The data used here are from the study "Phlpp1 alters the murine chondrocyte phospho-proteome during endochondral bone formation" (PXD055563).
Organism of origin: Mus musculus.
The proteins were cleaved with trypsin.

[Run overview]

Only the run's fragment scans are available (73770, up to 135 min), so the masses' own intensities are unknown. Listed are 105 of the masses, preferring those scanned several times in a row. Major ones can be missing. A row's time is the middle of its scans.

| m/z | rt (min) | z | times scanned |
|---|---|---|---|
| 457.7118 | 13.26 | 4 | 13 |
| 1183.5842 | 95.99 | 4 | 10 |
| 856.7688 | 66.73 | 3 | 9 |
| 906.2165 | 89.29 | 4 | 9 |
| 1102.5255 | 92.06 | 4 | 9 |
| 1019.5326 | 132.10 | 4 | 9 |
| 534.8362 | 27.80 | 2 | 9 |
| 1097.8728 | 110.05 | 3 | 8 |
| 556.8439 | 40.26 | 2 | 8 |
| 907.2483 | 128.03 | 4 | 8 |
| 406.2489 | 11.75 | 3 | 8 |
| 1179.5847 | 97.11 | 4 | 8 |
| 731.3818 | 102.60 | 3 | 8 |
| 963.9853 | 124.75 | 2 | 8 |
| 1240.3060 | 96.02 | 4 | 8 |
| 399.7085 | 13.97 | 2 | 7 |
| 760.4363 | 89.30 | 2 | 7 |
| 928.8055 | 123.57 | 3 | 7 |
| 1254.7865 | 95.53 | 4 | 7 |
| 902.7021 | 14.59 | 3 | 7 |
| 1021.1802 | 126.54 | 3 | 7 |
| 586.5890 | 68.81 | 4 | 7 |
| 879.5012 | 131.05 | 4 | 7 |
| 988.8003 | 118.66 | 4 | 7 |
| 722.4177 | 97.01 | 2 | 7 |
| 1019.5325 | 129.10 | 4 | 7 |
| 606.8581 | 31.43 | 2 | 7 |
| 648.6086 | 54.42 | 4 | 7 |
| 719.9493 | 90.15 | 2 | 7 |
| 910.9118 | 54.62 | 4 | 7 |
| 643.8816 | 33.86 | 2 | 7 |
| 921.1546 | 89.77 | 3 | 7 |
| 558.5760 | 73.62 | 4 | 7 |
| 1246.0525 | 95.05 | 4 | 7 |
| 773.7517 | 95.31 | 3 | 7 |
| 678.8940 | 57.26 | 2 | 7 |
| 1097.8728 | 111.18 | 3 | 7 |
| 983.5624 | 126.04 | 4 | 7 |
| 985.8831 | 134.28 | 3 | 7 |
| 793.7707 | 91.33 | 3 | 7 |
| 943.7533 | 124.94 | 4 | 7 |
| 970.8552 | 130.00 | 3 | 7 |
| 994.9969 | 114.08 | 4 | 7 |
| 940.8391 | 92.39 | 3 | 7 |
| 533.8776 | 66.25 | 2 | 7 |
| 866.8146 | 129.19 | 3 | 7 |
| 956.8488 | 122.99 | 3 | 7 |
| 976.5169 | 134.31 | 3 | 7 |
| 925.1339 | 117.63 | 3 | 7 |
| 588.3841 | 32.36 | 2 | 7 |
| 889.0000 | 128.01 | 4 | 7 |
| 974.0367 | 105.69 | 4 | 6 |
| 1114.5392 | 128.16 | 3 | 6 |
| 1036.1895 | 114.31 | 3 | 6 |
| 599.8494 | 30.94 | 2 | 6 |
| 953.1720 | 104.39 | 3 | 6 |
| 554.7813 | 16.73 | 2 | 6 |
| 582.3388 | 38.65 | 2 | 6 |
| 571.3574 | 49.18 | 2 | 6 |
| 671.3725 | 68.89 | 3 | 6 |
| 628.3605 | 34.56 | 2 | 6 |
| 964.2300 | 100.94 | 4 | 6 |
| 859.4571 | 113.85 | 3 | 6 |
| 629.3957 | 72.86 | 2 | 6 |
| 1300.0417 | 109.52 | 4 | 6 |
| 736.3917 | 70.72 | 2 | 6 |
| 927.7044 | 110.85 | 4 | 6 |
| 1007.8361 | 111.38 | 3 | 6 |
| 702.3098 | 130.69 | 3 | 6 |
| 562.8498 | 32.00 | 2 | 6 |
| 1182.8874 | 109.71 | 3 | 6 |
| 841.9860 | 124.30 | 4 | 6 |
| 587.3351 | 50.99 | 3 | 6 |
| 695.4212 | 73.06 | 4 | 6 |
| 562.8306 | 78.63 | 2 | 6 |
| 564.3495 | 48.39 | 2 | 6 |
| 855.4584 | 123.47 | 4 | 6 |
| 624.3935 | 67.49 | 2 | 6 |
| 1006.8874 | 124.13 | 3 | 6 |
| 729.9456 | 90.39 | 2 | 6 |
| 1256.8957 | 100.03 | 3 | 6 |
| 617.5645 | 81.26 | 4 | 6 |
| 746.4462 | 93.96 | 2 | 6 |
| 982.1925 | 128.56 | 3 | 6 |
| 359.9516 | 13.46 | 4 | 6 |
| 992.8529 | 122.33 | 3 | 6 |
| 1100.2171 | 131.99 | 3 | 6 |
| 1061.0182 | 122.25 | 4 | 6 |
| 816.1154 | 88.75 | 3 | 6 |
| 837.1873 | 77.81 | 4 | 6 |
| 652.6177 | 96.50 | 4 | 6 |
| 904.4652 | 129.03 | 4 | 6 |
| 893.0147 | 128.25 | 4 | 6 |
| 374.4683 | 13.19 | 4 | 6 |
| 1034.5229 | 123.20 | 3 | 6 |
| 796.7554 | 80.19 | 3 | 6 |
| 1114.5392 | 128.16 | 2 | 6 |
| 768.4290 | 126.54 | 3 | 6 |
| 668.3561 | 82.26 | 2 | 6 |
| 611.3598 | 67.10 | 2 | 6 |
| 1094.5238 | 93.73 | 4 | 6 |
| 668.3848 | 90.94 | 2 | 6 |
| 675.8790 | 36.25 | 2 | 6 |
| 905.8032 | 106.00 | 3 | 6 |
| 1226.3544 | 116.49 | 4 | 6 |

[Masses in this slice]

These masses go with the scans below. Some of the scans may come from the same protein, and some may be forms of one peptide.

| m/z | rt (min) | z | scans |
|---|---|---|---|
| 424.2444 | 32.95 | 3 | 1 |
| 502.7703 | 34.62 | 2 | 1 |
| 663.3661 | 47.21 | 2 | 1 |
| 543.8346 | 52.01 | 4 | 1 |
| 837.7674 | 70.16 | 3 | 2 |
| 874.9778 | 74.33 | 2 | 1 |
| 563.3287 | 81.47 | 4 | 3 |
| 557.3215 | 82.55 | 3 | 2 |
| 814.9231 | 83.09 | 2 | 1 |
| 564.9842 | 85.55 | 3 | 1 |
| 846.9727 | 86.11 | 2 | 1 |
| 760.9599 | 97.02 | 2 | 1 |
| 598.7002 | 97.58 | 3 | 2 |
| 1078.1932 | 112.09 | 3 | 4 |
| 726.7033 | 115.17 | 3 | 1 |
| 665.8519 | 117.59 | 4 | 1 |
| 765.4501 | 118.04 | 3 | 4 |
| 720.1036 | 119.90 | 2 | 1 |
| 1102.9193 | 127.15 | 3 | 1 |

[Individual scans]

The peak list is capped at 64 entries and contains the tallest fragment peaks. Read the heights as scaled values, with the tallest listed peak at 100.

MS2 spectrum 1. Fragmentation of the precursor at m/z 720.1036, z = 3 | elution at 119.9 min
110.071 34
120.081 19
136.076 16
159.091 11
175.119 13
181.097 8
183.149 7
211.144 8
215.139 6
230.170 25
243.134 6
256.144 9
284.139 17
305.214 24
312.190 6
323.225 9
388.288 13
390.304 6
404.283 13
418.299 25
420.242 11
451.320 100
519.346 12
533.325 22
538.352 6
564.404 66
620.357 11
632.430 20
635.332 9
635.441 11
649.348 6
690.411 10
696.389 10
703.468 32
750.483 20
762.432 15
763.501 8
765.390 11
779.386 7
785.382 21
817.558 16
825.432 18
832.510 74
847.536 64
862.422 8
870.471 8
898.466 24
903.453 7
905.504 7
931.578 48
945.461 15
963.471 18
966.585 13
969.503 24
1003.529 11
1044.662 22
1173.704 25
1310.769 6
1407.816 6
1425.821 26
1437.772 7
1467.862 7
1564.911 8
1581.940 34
Annotation: 451.320 y1, 564.404 y2, 750.483 y3, 847.536 y4, 418.299 b1, 519.346 b2, 632.430 b3, 703.468 b4, 832.510 b5, 931.578 b6, 1044.662 b7, 1173.704 b8, 1310.769 b9, 1407.816 b10, 390.304 a1, 215.139 int(TL), 243.134 int(LE), 256.144 int(PW-28), 284.139 int(PW), 110.071 immonium H, 159.091 immonium W, 305.214 tag ion
Possible identities:
#1 [TMTpro]-LTLAEVLEHPWIK[TMTpro] as its M+1 isotope: very high
Protein: Aurora kinase A (Aurka, P97477)

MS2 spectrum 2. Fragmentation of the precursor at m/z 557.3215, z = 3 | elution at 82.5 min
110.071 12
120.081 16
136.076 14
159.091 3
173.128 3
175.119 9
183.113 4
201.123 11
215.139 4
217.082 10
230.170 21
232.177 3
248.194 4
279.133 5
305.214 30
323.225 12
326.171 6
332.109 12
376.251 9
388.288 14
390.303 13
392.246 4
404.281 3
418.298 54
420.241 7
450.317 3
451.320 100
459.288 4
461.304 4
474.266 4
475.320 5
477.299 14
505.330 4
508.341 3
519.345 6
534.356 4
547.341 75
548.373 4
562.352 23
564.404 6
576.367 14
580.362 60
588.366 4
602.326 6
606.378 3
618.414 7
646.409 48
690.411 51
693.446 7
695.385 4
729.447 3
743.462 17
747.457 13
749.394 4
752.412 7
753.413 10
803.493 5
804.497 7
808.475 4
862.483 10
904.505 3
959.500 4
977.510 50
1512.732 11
Annotation: 451.320 y1, 580.362 y2, 693.446 y3, 808.475 y4, 418.298 b1, 547.341 b2, 646.409 b3, 747.457 b4, 862.483 b5, 977.510 b6, 562.352 y2-18, 729.447 b4-18, 959.500 b6-18, 390.303 a1, 519.345 a2, 618.414 a3, 173.128 int(VT-28), 183.113 int(VT-18), 201.123 int(VT), 217.082 int(TD), 332.109 int(TDD), 305.214 tag ion
Possible identities:
#1 [TMTpro]-LEVTDDLEK[TMTpro]: very high
Protein: Protein phosphatase 1A (Ppm1a, P49443)

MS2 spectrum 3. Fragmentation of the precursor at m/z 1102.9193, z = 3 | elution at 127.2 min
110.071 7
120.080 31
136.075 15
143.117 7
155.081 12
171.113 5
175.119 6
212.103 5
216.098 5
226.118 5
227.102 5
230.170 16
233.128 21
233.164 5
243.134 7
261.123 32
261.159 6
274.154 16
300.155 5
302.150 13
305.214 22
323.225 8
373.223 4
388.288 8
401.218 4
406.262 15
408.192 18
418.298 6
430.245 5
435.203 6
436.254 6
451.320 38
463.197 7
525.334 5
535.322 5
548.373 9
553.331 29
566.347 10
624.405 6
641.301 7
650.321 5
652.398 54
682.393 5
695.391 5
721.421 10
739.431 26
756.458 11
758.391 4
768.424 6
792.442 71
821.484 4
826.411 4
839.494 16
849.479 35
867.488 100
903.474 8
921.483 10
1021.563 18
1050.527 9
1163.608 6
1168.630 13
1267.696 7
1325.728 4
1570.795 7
Annotation: 451.320 y1, 566.347 y2, 695.391 y3, 792.442 y4, 921.483 y5, 1050.527 y6, 1163.608 y7, 1570.795 y10, 406.262 b1, 553.331 b2, 652.398 b3, 739.431 b4, 867.488 b5, 1021.563 b7, 1168.630 b8, 1267.696 b9, 903.474 y5-18, 535.322 b2-18, 721.421 b4-18, 849.479 b5-18, 525.334 a2, 624.405 a3, 839.494 a5, 143.117 int(GL-28), 155.081 int(PG), 171.113 int(GL), 216.098 int(SQ), 226.118 int(QP), 227.102 int(EP), 233.128 int(PY-28), 233.164 int(FL-28), 243.134 int(LE), 261.123 int(PY), 261.159 int(FL), 300.155 int(GLE), 302.150 int(PGF), 401.218 int(PGFV), 408.192 int(PYF), 650.321 int(PYFLE), 120.080 immonium F, 136.075 immonium Y, 305.214 tag ion
Possible identities:
#1 [TMTpro]-TFVSQPGFVGLEGLPYFLEEPEDK[TMTpro]: very high
Protein: Tyrosine-protein kinase receptor UFO (Axl, Q00993)

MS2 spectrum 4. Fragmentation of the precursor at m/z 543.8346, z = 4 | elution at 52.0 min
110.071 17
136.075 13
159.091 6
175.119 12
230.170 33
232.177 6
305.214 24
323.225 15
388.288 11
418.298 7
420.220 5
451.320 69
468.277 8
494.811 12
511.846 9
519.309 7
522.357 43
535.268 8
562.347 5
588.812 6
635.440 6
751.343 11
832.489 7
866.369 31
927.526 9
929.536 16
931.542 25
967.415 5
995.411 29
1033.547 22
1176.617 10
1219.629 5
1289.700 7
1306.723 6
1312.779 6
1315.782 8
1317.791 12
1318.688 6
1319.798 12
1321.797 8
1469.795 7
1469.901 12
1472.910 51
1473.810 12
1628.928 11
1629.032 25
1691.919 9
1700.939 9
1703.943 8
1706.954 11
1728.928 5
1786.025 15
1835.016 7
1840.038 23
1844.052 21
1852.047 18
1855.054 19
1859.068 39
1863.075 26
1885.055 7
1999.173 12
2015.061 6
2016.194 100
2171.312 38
Annotation: 451.320 y1, 418.298 b1, 832.489 b4, 1176.617 b7, 588.812 b7^2, 1289.700 b8, 305.214 tag ion
Possible identities:
#1 [TMTpro]-LREENTELK[TMTpro]K[TMTpro]: high
Protein: TNFAIP3-interacting protein 1 (Tnip1, Q9WUU8)

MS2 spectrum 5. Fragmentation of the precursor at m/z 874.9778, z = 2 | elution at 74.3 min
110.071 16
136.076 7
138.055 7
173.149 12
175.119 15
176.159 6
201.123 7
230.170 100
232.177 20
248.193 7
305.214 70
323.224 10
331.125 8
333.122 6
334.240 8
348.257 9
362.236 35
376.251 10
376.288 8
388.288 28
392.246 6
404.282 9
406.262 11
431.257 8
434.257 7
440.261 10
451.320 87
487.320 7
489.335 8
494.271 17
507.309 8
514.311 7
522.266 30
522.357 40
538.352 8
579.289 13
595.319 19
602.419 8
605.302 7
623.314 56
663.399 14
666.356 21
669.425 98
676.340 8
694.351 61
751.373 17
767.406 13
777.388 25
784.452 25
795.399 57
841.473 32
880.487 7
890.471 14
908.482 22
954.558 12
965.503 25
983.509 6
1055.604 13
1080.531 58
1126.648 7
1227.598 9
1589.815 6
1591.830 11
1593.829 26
Annotation: 451.320 y1, 522.357 y2, 669.425 y3, 784.452 y4, 841.473 y5, 954.558 y6, 1055.604 y7, 1126.648 y8, 362.236 b1, 522.266 b2, 623.314 b3, 694.351 b4, 795.399 b5, 908.482 b6, 965.503 b7, 1080.531 b8, 1227.598 b9, 605.302 b3-18, 676.340 b4-18, 777.388 b5-18, 890.471 b6-18, 334.240 a1, 494.271 a2, 595.319 a3, 666.356 a4, 767.406 a5, 880.487 a6, 333.122 int(C[Carbamidomethyl]TA), 305.214 tag ion
Possible identities:
#1 [TMTpro]-GC[Carbamidomethyl]TATLGN[Deamidated]FAK[TMTpro]: very high
Protein: Small ribosomal subunit protein uS5 (Rps2, P25444)

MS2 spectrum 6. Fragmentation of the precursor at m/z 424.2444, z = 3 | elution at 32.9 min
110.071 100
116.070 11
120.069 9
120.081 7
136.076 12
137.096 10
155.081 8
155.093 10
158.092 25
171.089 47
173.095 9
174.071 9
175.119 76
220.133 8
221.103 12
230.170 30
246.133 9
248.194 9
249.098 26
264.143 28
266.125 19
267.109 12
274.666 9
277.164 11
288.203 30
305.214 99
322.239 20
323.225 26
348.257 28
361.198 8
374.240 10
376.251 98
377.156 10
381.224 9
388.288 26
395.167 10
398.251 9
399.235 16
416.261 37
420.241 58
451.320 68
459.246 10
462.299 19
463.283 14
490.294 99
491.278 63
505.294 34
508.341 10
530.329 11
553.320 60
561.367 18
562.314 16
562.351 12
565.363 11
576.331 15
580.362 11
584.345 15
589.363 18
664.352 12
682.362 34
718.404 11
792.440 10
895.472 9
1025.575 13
Annotation: 175.119 y1, 288.203 y2, 416.261 y3, 553.320 y4, 277.164 y4^2, 682.362 y5, 895.472 y7, 376.251 b1, 490.294 b2, 589.363 b3, 718.404 b4, 158.092 y1-17, 398.251 y3-18, 399.235 y3-17, 664.352 y5-18, 348.257 a1, 462.299 a2, 561.367 a3, 249.098 int(EH-18), 266.125 int(HQ), 267.109 int(EH), 377.156 int(EHQ-18), 395.167 int(EHQ), 110.071 immonium H, 305.214 tag ion
Possible identities:
#1 [TMTpro]-ANVEHQLR: very high
Protein: Aurora kinase A (Aurka, P97477)

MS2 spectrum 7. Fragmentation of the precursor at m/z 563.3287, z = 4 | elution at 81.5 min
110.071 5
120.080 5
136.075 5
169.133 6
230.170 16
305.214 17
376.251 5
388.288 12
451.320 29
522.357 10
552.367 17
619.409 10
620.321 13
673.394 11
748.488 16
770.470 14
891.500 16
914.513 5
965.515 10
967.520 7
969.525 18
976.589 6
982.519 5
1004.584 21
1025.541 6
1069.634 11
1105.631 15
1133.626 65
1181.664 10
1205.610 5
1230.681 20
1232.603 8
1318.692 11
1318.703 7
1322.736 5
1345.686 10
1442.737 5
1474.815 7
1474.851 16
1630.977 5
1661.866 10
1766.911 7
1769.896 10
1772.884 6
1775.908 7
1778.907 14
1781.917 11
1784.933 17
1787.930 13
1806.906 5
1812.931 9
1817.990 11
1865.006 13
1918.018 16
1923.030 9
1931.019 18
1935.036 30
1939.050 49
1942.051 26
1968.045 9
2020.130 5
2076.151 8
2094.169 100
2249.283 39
Annotation: -
Possible identities: unassigned

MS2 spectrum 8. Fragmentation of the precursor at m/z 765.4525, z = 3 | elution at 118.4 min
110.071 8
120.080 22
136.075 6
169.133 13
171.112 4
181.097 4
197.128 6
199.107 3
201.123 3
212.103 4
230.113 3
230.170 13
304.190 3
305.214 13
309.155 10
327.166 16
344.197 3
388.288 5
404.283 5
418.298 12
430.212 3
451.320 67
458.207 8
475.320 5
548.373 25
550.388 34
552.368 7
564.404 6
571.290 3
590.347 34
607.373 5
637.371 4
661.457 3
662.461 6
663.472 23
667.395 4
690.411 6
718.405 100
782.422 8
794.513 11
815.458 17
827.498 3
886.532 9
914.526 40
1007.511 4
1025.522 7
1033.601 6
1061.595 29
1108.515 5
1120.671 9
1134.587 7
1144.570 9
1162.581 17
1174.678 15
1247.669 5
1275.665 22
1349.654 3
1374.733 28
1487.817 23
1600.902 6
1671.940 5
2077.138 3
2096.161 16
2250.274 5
Annotation: 451.320 y1, 550.388 y2, 663.472 y3, 794.513 y4, 1120.671 y7, 418.298 b1, 475.320 b2, 590.347 b3, 718.405 b4, 815.458 b5, 914.526 b6, 1061.595 b7, 1174.678 b8, 690.411 a4, 886.532 a6, 1033.601 a7, 169.133 int(PV-28), 171.112 int(PT-28), 181.097 int(PT-18), 197.128 int(PV), 199.107 int(PT), 212.103 int(TQ-18), 230.113 int(TQ), 309.155 int(PTQ-18), 327.166 int(PTQ), 344.197 int(PVF), 458.207 int(PTQM), 571.290 int(PTQML), 120.080 immonium F, 305.214 tag ion
Possible identities:
#1 [TMTpro]-LGDQPVFLPTQMLVK[TMTpro]: very high
Protein: Tyrosine-protein kinase receptor UFO (Axl, Q00993)

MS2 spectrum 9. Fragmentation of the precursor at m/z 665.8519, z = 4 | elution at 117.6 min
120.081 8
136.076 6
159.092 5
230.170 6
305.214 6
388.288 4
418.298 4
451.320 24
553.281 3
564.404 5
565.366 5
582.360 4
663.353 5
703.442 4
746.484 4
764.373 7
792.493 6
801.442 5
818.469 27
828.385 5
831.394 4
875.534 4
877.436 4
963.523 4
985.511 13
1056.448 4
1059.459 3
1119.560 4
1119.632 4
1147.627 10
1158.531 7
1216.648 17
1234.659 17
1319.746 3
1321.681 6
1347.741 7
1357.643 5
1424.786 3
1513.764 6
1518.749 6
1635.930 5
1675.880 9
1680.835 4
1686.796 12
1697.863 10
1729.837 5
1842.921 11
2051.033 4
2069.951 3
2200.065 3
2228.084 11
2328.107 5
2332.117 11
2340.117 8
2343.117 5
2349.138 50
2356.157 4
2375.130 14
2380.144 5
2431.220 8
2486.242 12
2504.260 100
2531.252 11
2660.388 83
Annotation: 451.320 y1, 582.360 y2, 963.523 y5, 1513.764 y10, 1729.837 y12, 1842.921 y13, 2200.065 y16, 703.442 b3, 818.469 b4, 1147.627 b7, 1234.659 b8, 1347.741 b9, 1697.863 b12, 2069.951 y15-17, 801.442 b4-17, 1216.648 b8-18, 1680.835 b12-17, 1119.632 a7, 1319.746 a9, 2660.388 p, 120.081 immonium F, 136.076 immonium Y, 305.214 tag ion
Possible identities:
#1 [TMTpro]-RLEDLSESIVNDFAYMK[TMTpro] plus a sodium ion in place of a proton (+21.982 Da), site not determined: high
Protein: Transmembrane emp24 domain-containing protein 10 (Tmed10, Q9D1D4)

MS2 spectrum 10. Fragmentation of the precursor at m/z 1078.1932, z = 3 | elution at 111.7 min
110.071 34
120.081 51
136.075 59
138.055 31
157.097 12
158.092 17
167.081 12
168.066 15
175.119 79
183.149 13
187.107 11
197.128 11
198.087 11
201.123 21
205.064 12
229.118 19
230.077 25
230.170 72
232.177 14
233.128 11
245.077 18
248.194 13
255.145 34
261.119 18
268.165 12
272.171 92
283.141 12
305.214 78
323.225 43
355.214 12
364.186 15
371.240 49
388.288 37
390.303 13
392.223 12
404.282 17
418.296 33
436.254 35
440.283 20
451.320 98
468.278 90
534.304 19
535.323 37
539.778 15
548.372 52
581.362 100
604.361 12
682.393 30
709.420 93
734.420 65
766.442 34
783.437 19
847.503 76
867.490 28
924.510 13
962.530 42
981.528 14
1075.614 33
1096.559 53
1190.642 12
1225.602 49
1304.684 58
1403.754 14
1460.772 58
Annotation: 175.119 y1, 272.171 y2, 371.240 y3, 534.304 y4, 734.420 y6, 847.503 y7, 962.530 y8, 1075.614 y9, 1190.642 y10, 1304.684 y11, 1403.754 y12, 1460.772 y13, 468.278 b1, 581.362 b2, 709.420 b3, 766.442 b4, 867.490 b5, 924.510 b6, 981.528 b7, 1096.559 b8, 1225.602 b9, 158.092 y1-17, 255.145 y2-17, 440.283 a1, 157.097 int(GV), 197.128 int(VP), 201.123 int(IS), 229.118 int(EV), 230.077 int(ND), 245.077 int(DE), 364.186 int(SLY), 136.075 immonium Y, 305.214 tag ion
Possible identities:
#1 [TMTpro]-YIQGTGGDEVDDSMGVNDIDISLYVPR: very high
Protein: Zinc finger CCCH domain-containing protein 15 (Zc3h15, Q3TIV5)

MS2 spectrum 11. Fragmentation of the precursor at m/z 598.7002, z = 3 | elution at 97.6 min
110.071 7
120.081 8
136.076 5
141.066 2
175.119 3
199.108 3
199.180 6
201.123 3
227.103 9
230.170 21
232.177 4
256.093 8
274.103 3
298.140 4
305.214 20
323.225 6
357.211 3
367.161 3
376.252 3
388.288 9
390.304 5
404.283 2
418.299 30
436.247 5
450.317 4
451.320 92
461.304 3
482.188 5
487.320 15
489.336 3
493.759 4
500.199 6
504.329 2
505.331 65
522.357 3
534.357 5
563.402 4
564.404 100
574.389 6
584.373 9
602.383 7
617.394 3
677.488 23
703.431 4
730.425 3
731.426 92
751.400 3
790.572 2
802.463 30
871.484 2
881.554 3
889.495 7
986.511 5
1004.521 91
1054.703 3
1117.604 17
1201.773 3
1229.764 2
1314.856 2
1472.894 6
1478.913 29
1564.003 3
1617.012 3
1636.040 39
Annotation: 451.320 y1, 564.404 y2, 677.488 y3, 790.572 y4, 418.299 b1, 505.331 b2, 602.383 b3, 731.426 b4, 802.463 b5, 889.495 b6, 1004.521 b7, 1117.604 b8, 487.320 b2-18, 584.373 b3-18, 871.484 b6-18, 986.511 b7-18, 390.304 a1, 574.389 a3, 703.431 a4, 199.108 int(PE-28), 227.103 int(PE), 256.093 int(ASD-18), 274.103 int(ASD), 298.140 int(PEA), 500.199 int(PEASD), 305.214 tag ion
Possible identities:
#1 [TMTpro]-LSPEASDLIIK[TMTpro]: very high
Protein: Serine/threonine-protein kinase LATS1 (Lats1, Q8BYR2)

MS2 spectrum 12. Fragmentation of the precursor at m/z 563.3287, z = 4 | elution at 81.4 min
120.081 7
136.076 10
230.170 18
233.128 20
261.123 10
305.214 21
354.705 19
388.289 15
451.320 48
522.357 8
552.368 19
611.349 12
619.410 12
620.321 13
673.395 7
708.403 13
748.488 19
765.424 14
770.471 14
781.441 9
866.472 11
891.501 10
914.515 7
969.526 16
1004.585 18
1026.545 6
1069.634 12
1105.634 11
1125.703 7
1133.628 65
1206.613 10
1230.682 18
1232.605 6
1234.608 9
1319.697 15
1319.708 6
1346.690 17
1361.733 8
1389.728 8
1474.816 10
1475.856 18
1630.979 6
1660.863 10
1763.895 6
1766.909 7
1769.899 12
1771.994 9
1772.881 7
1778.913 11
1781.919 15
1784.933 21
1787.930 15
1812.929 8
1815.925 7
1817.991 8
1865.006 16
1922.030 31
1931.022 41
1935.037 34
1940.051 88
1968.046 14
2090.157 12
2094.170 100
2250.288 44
Annotation: 451.320 y1, 552.368 y2, 748.488 y4, 1630.979 y8, 620.321 b3, 1389.728 b6, 1361.733 a6, 2250.288 p, 305.214 tag ion
Possible identities:
#1 [TMTpro]-AEDK[TMTpro]EWIPVTK[TMTpro] + a sodium ion in place of a proton (+21.982 Da) (site open): low
Protein: Small ribosomal subunit protein uS5 (Rps2, P25444), if the peptide is right

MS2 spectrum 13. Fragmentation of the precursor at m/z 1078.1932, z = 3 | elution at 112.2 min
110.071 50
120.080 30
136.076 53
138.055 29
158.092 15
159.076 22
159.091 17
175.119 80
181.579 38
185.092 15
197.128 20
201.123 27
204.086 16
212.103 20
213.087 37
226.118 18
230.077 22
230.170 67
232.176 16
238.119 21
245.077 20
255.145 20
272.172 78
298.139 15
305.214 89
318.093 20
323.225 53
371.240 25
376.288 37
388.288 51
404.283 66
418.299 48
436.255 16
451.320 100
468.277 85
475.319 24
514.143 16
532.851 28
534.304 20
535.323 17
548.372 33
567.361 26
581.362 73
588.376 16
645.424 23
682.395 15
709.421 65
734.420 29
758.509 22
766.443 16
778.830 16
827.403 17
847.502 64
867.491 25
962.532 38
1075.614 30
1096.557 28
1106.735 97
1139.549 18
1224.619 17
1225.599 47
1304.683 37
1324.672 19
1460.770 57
Same precursor as scan 10. The peaks in common include scan 10's y3, y4, y6, y7, y8, y9, y11 and y13.
Annotation: 175.119 y1, 272.172 y2, 371.240 y3, 534.304 y4, 734.420 y6, 847.502 y7, 962.532 y8, 1075.614 y9, 1304.683 y11, 1460.770 y13, 468.277 b1, 581.362 b2, 709.421 b3, 766.443 b4, 867.491 b5, 1096.557 b8, 1225.599 b9, 1324.672 b10, 158.092 y1-17, 255.145 y2-17, 230.077 int(GGD), 318.093 int(DDS), 136.076 immonium Y, 305.214 tag ion
Possible identities:
#1 [TMTpro]-YIQGTGGDEVDDSMGVNDIDISLYVPR: very high
Protein: Zinc finger CCCH domain-containing protein 15 (Zc3h15, Q3TIV5)

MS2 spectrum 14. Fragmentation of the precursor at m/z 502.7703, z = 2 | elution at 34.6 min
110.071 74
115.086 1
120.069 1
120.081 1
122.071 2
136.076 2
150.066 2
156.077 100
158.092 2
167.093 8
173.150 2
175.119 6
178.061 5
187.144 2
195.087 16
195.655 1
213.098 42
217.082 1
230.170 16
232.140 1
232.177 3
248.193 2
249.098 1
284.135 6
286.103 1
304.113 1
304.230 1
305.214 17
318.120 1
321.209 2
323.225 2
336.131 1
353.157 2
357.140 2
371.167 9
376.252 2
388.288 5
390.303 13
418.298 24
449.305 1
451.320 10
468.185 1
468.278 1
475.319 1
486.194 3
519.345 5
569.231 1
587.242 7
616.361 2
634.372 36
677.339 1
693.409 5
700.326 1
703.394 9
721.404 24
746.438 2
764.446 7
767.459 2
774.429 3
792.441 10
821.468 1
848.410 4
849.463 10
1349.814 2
Annotation: 156.077 y1, 213.098 y2, 284.135 y3, 371.167 y4, 486.194 y5, 587.242 y6, 418.298 b1, 519.345 b2, 634.372 b3, 721.404 b4, 792.441 b5, 849.463 b6, 195.087 y2-18, 353.157 y4-18, 468.185 y5-18, 569.231 y6-18, 616.361 b3-18, 703.394 b4-18, 774.429 b5-18, 390.303 a1, 693.409 a4, 764.446 a5, 821.468 a6, 217.082 int(TD), 286.103 int(TDS-18), 304.113 int(TDS), 110.071 immonium H, 305.214 tag ion
Possible identities:
#1 [TMTpro]-ITDSAGH: very high
Protein: Transmembrane emp24 domain-containing protein 10 (Tmed10, Q9D1D4)

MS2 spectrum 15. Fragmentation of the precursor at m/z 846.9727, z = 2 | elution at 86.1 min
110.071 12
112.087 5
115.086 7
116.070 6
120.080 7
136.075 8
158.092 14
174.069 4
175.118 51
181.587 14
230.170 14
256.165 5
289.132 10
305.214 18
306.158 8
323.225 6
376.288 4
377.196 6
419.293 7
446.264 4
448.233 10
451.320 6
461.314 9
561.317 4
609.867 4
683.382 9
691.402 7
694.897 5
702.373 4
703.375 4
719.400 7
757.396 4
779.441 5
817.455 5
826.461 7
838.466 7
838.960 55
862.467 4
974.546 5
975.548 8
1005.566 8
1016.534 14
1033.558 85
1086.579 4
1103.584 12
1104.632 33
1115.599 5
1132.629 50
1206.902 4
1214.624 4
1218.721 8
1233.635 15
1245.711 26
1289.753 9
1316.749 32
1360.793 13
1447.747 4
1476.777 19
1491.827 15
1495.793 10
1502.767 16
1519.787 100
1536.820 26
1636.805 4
Annotation: 175.118 y1, 306.158 y2, 377.196 y3, 448.233 y4, 561.317 y5, 974.546 y9, 1103.584 y10, 461.314 b1, 719.400 b3, 1033.558 b6, 1132.629 b7, 1245.711 b8, 1316.749 b9, 158.092 y1-17, 289.132 y2-17, 757.396 y7-17, 1214.624 y11-18, 702.373 b3-17, 1016.534 b6-17, 1115.599 b7-17, 691.402 a3, 1005.566 a6, 1104.632 a7, 838.466 p-17^2, 256.165 int(LAA), 112.087 immonium R-17, 305.214 tag ion
Possible identities:
#1 [TMTpro]-REELSNVLAAMR: very high
Protein: Large ribosomal subunit protein eL36 (Rpl36, P47964)

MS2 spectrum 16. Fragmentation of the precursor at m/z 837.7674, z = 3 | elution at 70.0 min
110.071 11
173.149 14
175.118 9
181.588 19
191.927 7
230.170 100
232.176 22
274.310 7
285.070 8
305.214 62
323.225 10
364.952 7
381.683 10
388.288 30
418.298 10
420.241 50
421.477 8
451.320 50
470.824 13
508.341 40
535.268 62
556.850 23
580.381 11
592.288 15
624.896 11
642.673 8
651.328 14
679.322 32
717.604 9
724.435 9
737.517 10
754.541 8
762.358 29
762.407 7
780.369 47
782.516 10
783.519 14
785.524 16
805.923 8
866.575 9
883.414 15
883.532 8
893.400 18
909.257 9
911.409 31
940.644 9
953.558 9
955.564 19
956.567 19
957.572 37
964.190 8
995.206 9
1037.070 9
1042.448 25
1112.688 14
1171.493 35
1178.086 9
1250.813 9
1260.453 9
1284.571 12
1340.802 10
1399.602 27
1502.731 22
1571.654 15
Annotation: 451.320 y1, 508.341 y2, 940.644 y3, 470.824 y3^2, 1112.688 y5, 556.850 y5^2, 1340.802 y7, 420.241 b1, 535.268 b2, 592.288 b3, 679.322 b4, 780.369 b5, 911.409 b6, 1042.448 b7, 1171.493 b8, 1284.571 b9, 1399.602 b10, 1571.654 b12, 762.358 b5-18, 893.400 b6-18, 651.328 a4, 883.414 a6, 305.214 tag ion
Possible identities:
#1 [TMTpro]-DDGSTMMEIDGDK[TMTpro]GK[TMTpro]: very high
Protein: Actin-like protein 6A (Actl6a, Q9Z2N8)

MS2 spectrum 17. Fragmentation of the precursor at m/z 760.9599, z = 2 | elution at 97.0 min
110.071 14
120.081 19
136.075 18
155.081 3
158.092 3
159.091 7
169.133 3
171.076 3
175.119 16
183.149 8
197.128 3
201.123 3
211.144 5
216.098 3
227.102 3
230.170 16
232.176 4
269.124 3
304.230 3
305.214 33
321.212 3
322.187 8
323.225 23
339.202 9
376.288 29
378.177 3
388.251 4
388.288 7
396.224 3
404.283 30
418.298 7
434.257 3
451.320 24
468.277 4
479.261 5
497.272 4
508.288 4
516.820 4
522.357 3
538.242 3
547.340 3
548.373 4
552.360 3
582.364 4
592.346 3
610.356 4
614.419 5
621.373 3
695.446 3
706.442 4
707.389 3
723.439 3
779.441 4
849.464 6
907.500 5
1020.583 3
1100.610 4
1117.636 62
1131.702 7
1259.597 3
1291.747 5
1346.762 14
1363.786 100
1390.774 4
Annotation: 175.119 y1, 508.288 y4, 621.373 y5, 779.441 y7, 907.500 y8, 1020.583 y9, 1117.636 y10, 404.283 b1, 614.419 b3, 158.092 y1-17, 378.177 y3-17, 1100.610 y10-17, 376.288 a1, 339.202 int(PLQ), 396.224 int(PLQG), 497.272 int(PLQGT), 610.356 int(PLQGTL), 136.075 immonium Y, 305.214 tag ion
Possible identities:
#1 [TMTpro]-VPLQGTLLGYR: very high
Protein: Tyrosine-protein kinase receptor UFO (Axl, Q00993)

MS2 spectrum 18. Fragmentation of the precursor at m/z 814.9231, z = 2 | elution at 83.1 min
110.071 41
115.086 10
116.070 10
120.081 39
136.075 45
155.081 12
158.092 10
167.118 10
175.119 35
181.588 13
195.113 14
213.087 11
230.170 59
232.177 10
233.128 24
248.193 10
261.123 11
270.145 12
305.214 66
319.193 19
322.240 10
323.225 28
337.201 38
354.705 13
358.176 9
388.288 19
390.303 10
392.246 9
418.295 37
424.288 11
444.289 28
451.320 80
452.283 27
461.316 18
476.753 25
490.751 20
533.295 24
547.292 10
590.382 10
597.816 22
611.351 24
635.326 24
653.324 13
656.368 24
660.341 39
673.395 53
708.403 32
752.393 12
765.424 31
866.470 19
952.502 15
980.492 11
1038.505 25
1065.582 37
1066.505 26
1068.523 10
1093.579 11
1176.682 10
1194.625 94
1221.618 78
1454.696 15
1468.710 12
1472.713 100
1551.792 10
Annotation: 175.119 y1, 635.326 y6, 392.246 b1, 653.324 b3, 752.393 b4, 158.092 y1-17, 1194.625 b8-18, 120.081 immonium F, 305.214 tag ion
Possible identities:
#1 [TMTpro]-STC[Carbamidomethyl]VLEAFGNAR: high
Protein: Unconventional myosin-Ig (Myo1g, Q5SUA5)

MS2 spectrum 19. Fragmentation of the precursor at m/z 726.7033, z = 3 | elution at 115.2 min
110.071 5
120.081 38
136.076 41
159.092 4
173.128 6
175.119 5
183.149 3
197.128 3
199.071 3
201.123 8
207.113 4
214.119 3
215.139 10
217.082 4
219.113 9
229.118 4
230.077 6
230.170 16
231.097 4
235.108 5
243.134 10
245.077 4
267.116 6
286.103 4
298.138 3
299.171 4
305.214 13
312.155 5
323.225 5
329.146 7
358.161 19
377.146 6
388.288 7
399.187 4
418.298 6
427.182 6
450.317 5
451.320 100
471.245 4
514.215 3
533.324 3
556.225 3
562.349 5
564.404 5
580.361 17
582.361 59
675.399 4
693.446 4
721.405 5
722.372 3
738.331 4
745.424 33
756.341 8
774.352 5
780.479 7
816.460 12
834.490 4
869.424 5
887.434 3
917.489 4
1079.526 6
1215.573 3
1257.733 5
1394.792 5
Against scan 9, the neutral mass is about 482.29 Da lighter. Recurring here: that scan's y1 and y2. Moved by the same mass: scan 9's b12 to 1215.573 (b11 here).
Annotation: 451.320 y1, 582.361 y2, 745.424 y3, 816.460 y4, 243.134 b2, 358.161 b3, 471.245 b4, 774.352 b7, 887.434 b8, 1215.573 b11, 756.341 b7-18, 869.424 b8-18, 215.139 a2, 173.128 int(LS-28), 199.071 int(SE-18), 201.123 int(LS), 207.113 int(AY-28), 214.119 int(VN), 217.082 int(SE), 219.113 int(FA), 229.118 int(DL), 230.077 int(ND), 235.108 int(AY), 245.077 int(ED), 329.146 int(VND), 377.146 int(NDF), 120.081 immonium F, 136.076 immonium Y, 305.214 tag ion
Possible identities:
#1 LEDLSESIVNDFAYMK[TMTpro]: very high
Protein: Transmembrane emp24 domain-containing protein 10 (Tmed10, Q9D1D4)

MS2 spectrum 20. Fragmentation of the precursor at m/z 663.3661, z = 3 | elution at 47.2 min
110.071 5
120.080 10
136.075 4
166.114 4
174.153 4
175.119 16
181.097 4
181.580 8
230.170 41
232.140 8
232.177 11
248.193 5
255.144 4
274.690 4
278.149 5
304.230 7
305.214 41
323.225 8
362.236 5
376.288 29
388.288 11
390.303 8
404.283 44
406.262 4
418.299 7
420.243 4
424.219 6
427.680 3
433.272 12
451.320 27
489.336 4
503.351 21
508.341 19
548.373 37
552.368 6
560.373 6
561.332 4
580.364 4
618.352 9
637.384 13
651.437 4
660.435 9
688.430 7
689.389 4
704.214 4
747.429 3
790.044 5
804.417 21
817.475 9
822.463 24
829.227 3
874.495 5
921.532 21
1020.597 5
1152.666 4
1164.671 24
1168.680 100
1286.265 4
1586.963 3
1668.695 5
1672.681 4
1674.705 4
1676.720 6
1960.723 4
Annotation: 451.320 y1, 548.373 y2, 274.690 y2^2, 362.236 b1, 433.272 b2, 561.332 b4, 618.352 b5, 689.389 b6, 804.417 b7, 305.214 tag ion
Possible identities:
#1 [TMTpro]-GAAGGADPPTQPDPK[TMTpro] as its M+1 isotope: very high
Protein: Tyrosine-protein kinase receptor UFO (Axl, Q00993)

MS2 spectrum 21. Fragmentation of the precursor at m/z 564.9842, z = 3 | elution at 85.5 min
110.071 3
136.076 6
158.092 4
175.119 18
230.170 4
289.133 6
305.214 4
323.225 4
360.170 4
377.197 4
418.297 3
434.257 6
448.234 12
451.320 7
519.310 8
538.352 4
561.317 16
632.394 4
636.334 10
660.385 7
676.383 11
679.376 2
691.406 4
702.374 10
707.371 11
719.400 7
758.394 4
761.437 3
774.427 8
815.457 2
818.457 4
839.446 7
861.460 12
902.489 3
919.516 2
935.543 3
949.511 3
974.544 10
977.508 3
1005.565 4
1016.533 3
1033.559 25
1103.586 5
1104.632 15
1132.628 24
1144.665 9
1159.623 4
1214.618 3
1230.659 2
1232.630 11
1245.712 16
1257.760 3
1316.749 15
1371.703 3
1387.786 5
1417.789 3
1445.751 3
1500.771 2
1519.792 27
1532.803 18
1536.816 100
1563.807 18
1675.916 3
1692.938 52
Same neutral mass as scan 15, in a different charge state. Recurring here: scan 15's b8, b9, y1, y3, y4, y5, y9 and y10.
Annotation: 175.119 y1, 377.197 y3, 448.234 y4, 561.317 y5, 660.385 y6, 774.427 y7, 861.460 y8, 974.544 y9, 1103.586 y10, 1232.630 y11, 719.400 b3, 919.516 b5, 1033.559 b6, 1132.628 b7, 1245.712 b8, 1316.749 b9, 1387.786 b10, 158.092 y1-17, 289.133 y2-17, 360.170 y3-17, 1214.618 y11-18, 702.374 b3-17, 815.457 b4-17, 902.489 b5-17, 1016.533 b6-17, 691.406 a3, 1005.565 a6, 1104.632 a7, 1692.938 p, 305.214 tag ion
Possible identities:
#1 [TMTpro]-REELSNVLAAMR: very high
Protein: Large ribosomal subunit protein eL36 (Rpl36, P47964)

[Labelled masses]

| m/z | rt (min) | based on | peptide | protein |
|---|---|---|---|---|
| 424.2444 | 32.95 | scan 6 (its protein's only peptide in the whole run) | [TMTpro]-ANVEHQLR | Aurka (rests on one peptide) |
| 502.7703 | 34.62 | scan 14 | [TMTpro]-ITDSAGH | Tmed10 |
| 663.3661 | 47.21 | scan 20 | [TMTpro]-GAAGGADPPTQPDPK[TMTpro] as its M+1 isotope | Axl |
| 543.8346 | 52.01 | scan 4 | [TMTpro]-LREENTELK[TMTpro]K[TMTpro] | Tnip1 |
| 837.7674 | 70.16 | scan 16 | [TMTpro]-DDGSTMMEIDGDK[TMTpro]GK[TMTpro] | Actl6a |
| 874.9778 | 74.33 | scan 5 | [TMTpro]-GC[Carbamidomethyl]TATLGN[Deamidated]FAK[TMTpro] | Rps2 |
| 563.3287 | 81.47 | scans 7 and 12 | [TMTpro]-AEDK[TMTpro]EWIPVTK[TMTpro] plus a sodium ion in place of a proton (+21.982 Da), site not determined (only a guess) | Rps2, if the peptide is right |
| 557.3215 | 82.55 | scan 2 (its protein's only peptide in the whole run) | [TMTpro]-LEVTDDLEK[TMTpro] | Ppm1a (rests on one peptide) |
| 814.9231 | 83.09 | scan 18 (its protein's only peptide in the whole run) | [TMTpro]-STC[Carbamidomethyl]VLEAFGNAR | Myo1g (rests on one peptide) |
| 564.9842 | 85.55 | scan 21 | [TMTpro]-REELSNVLAAMR | Rpl36 |
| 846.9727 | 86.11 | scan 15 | [TMTpro]-REELSNVLAAMR | Rpl36 |
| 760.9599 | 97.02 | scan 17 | [TMTpro]-VPLQGTLLGYR | Axl |
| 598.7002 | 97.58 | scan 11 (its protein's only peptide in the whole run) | [TMTpro]-LSPEASDLIIK[TMTpro] | Lats1 (rests on one peptide) |
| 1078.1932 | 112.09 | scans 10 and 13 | [TMTpro]-YIQGTGGDEVDDSMGVNDIDISLYVPR | Zc3h15 |
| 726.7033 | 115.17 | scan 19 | LEDLSESIVNDFAYMK[TMTpro] | Tmed10 |
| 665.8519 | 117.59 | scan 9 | [TMTpro]-RLEDLSESIVNDFAYMK[TMTpro] plus a sodium ion in place of a proton (+21.982 Da), site not determined | Tmed10 |
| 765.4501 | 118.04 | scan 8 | [TMTpro]-LGDQPVFLPTQMLVK[TMTpro] | Axl |
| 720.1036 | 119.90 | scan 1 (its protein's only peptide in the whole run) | [TMTpro]-LTLAEVLEHPWIK[TMTpro] as its M+1 isotope | Aurka (rests on one peptide) |
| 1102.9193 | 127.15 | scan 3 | [TMTpro]-TFVSQPGFVGLEGLPYFLEEPEDK[TMTpro] | Axl |

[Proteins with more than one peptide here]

- Scans 1 and 6: 2 peptides of Aurora kinase A (Aurka, P97477). These scans cover residues 163-170 and 363-375 of its 395 residues.
- Scans 3, 8, 17 and 20: 4 peptides of Tyrosine-protein kinase receptor UFO (Axl, Q00993). These scans cover residues 119-142, 352-362, 631-645 and 829-843 of its 888 residues.
- Scans 9, 14 and 19: 3 peptides of Transmembrane emp24 domain-containing protein 10 (Tmed10, Q9D1D4). These scans cover residues 76-82 and 153-169 of its 219 residues.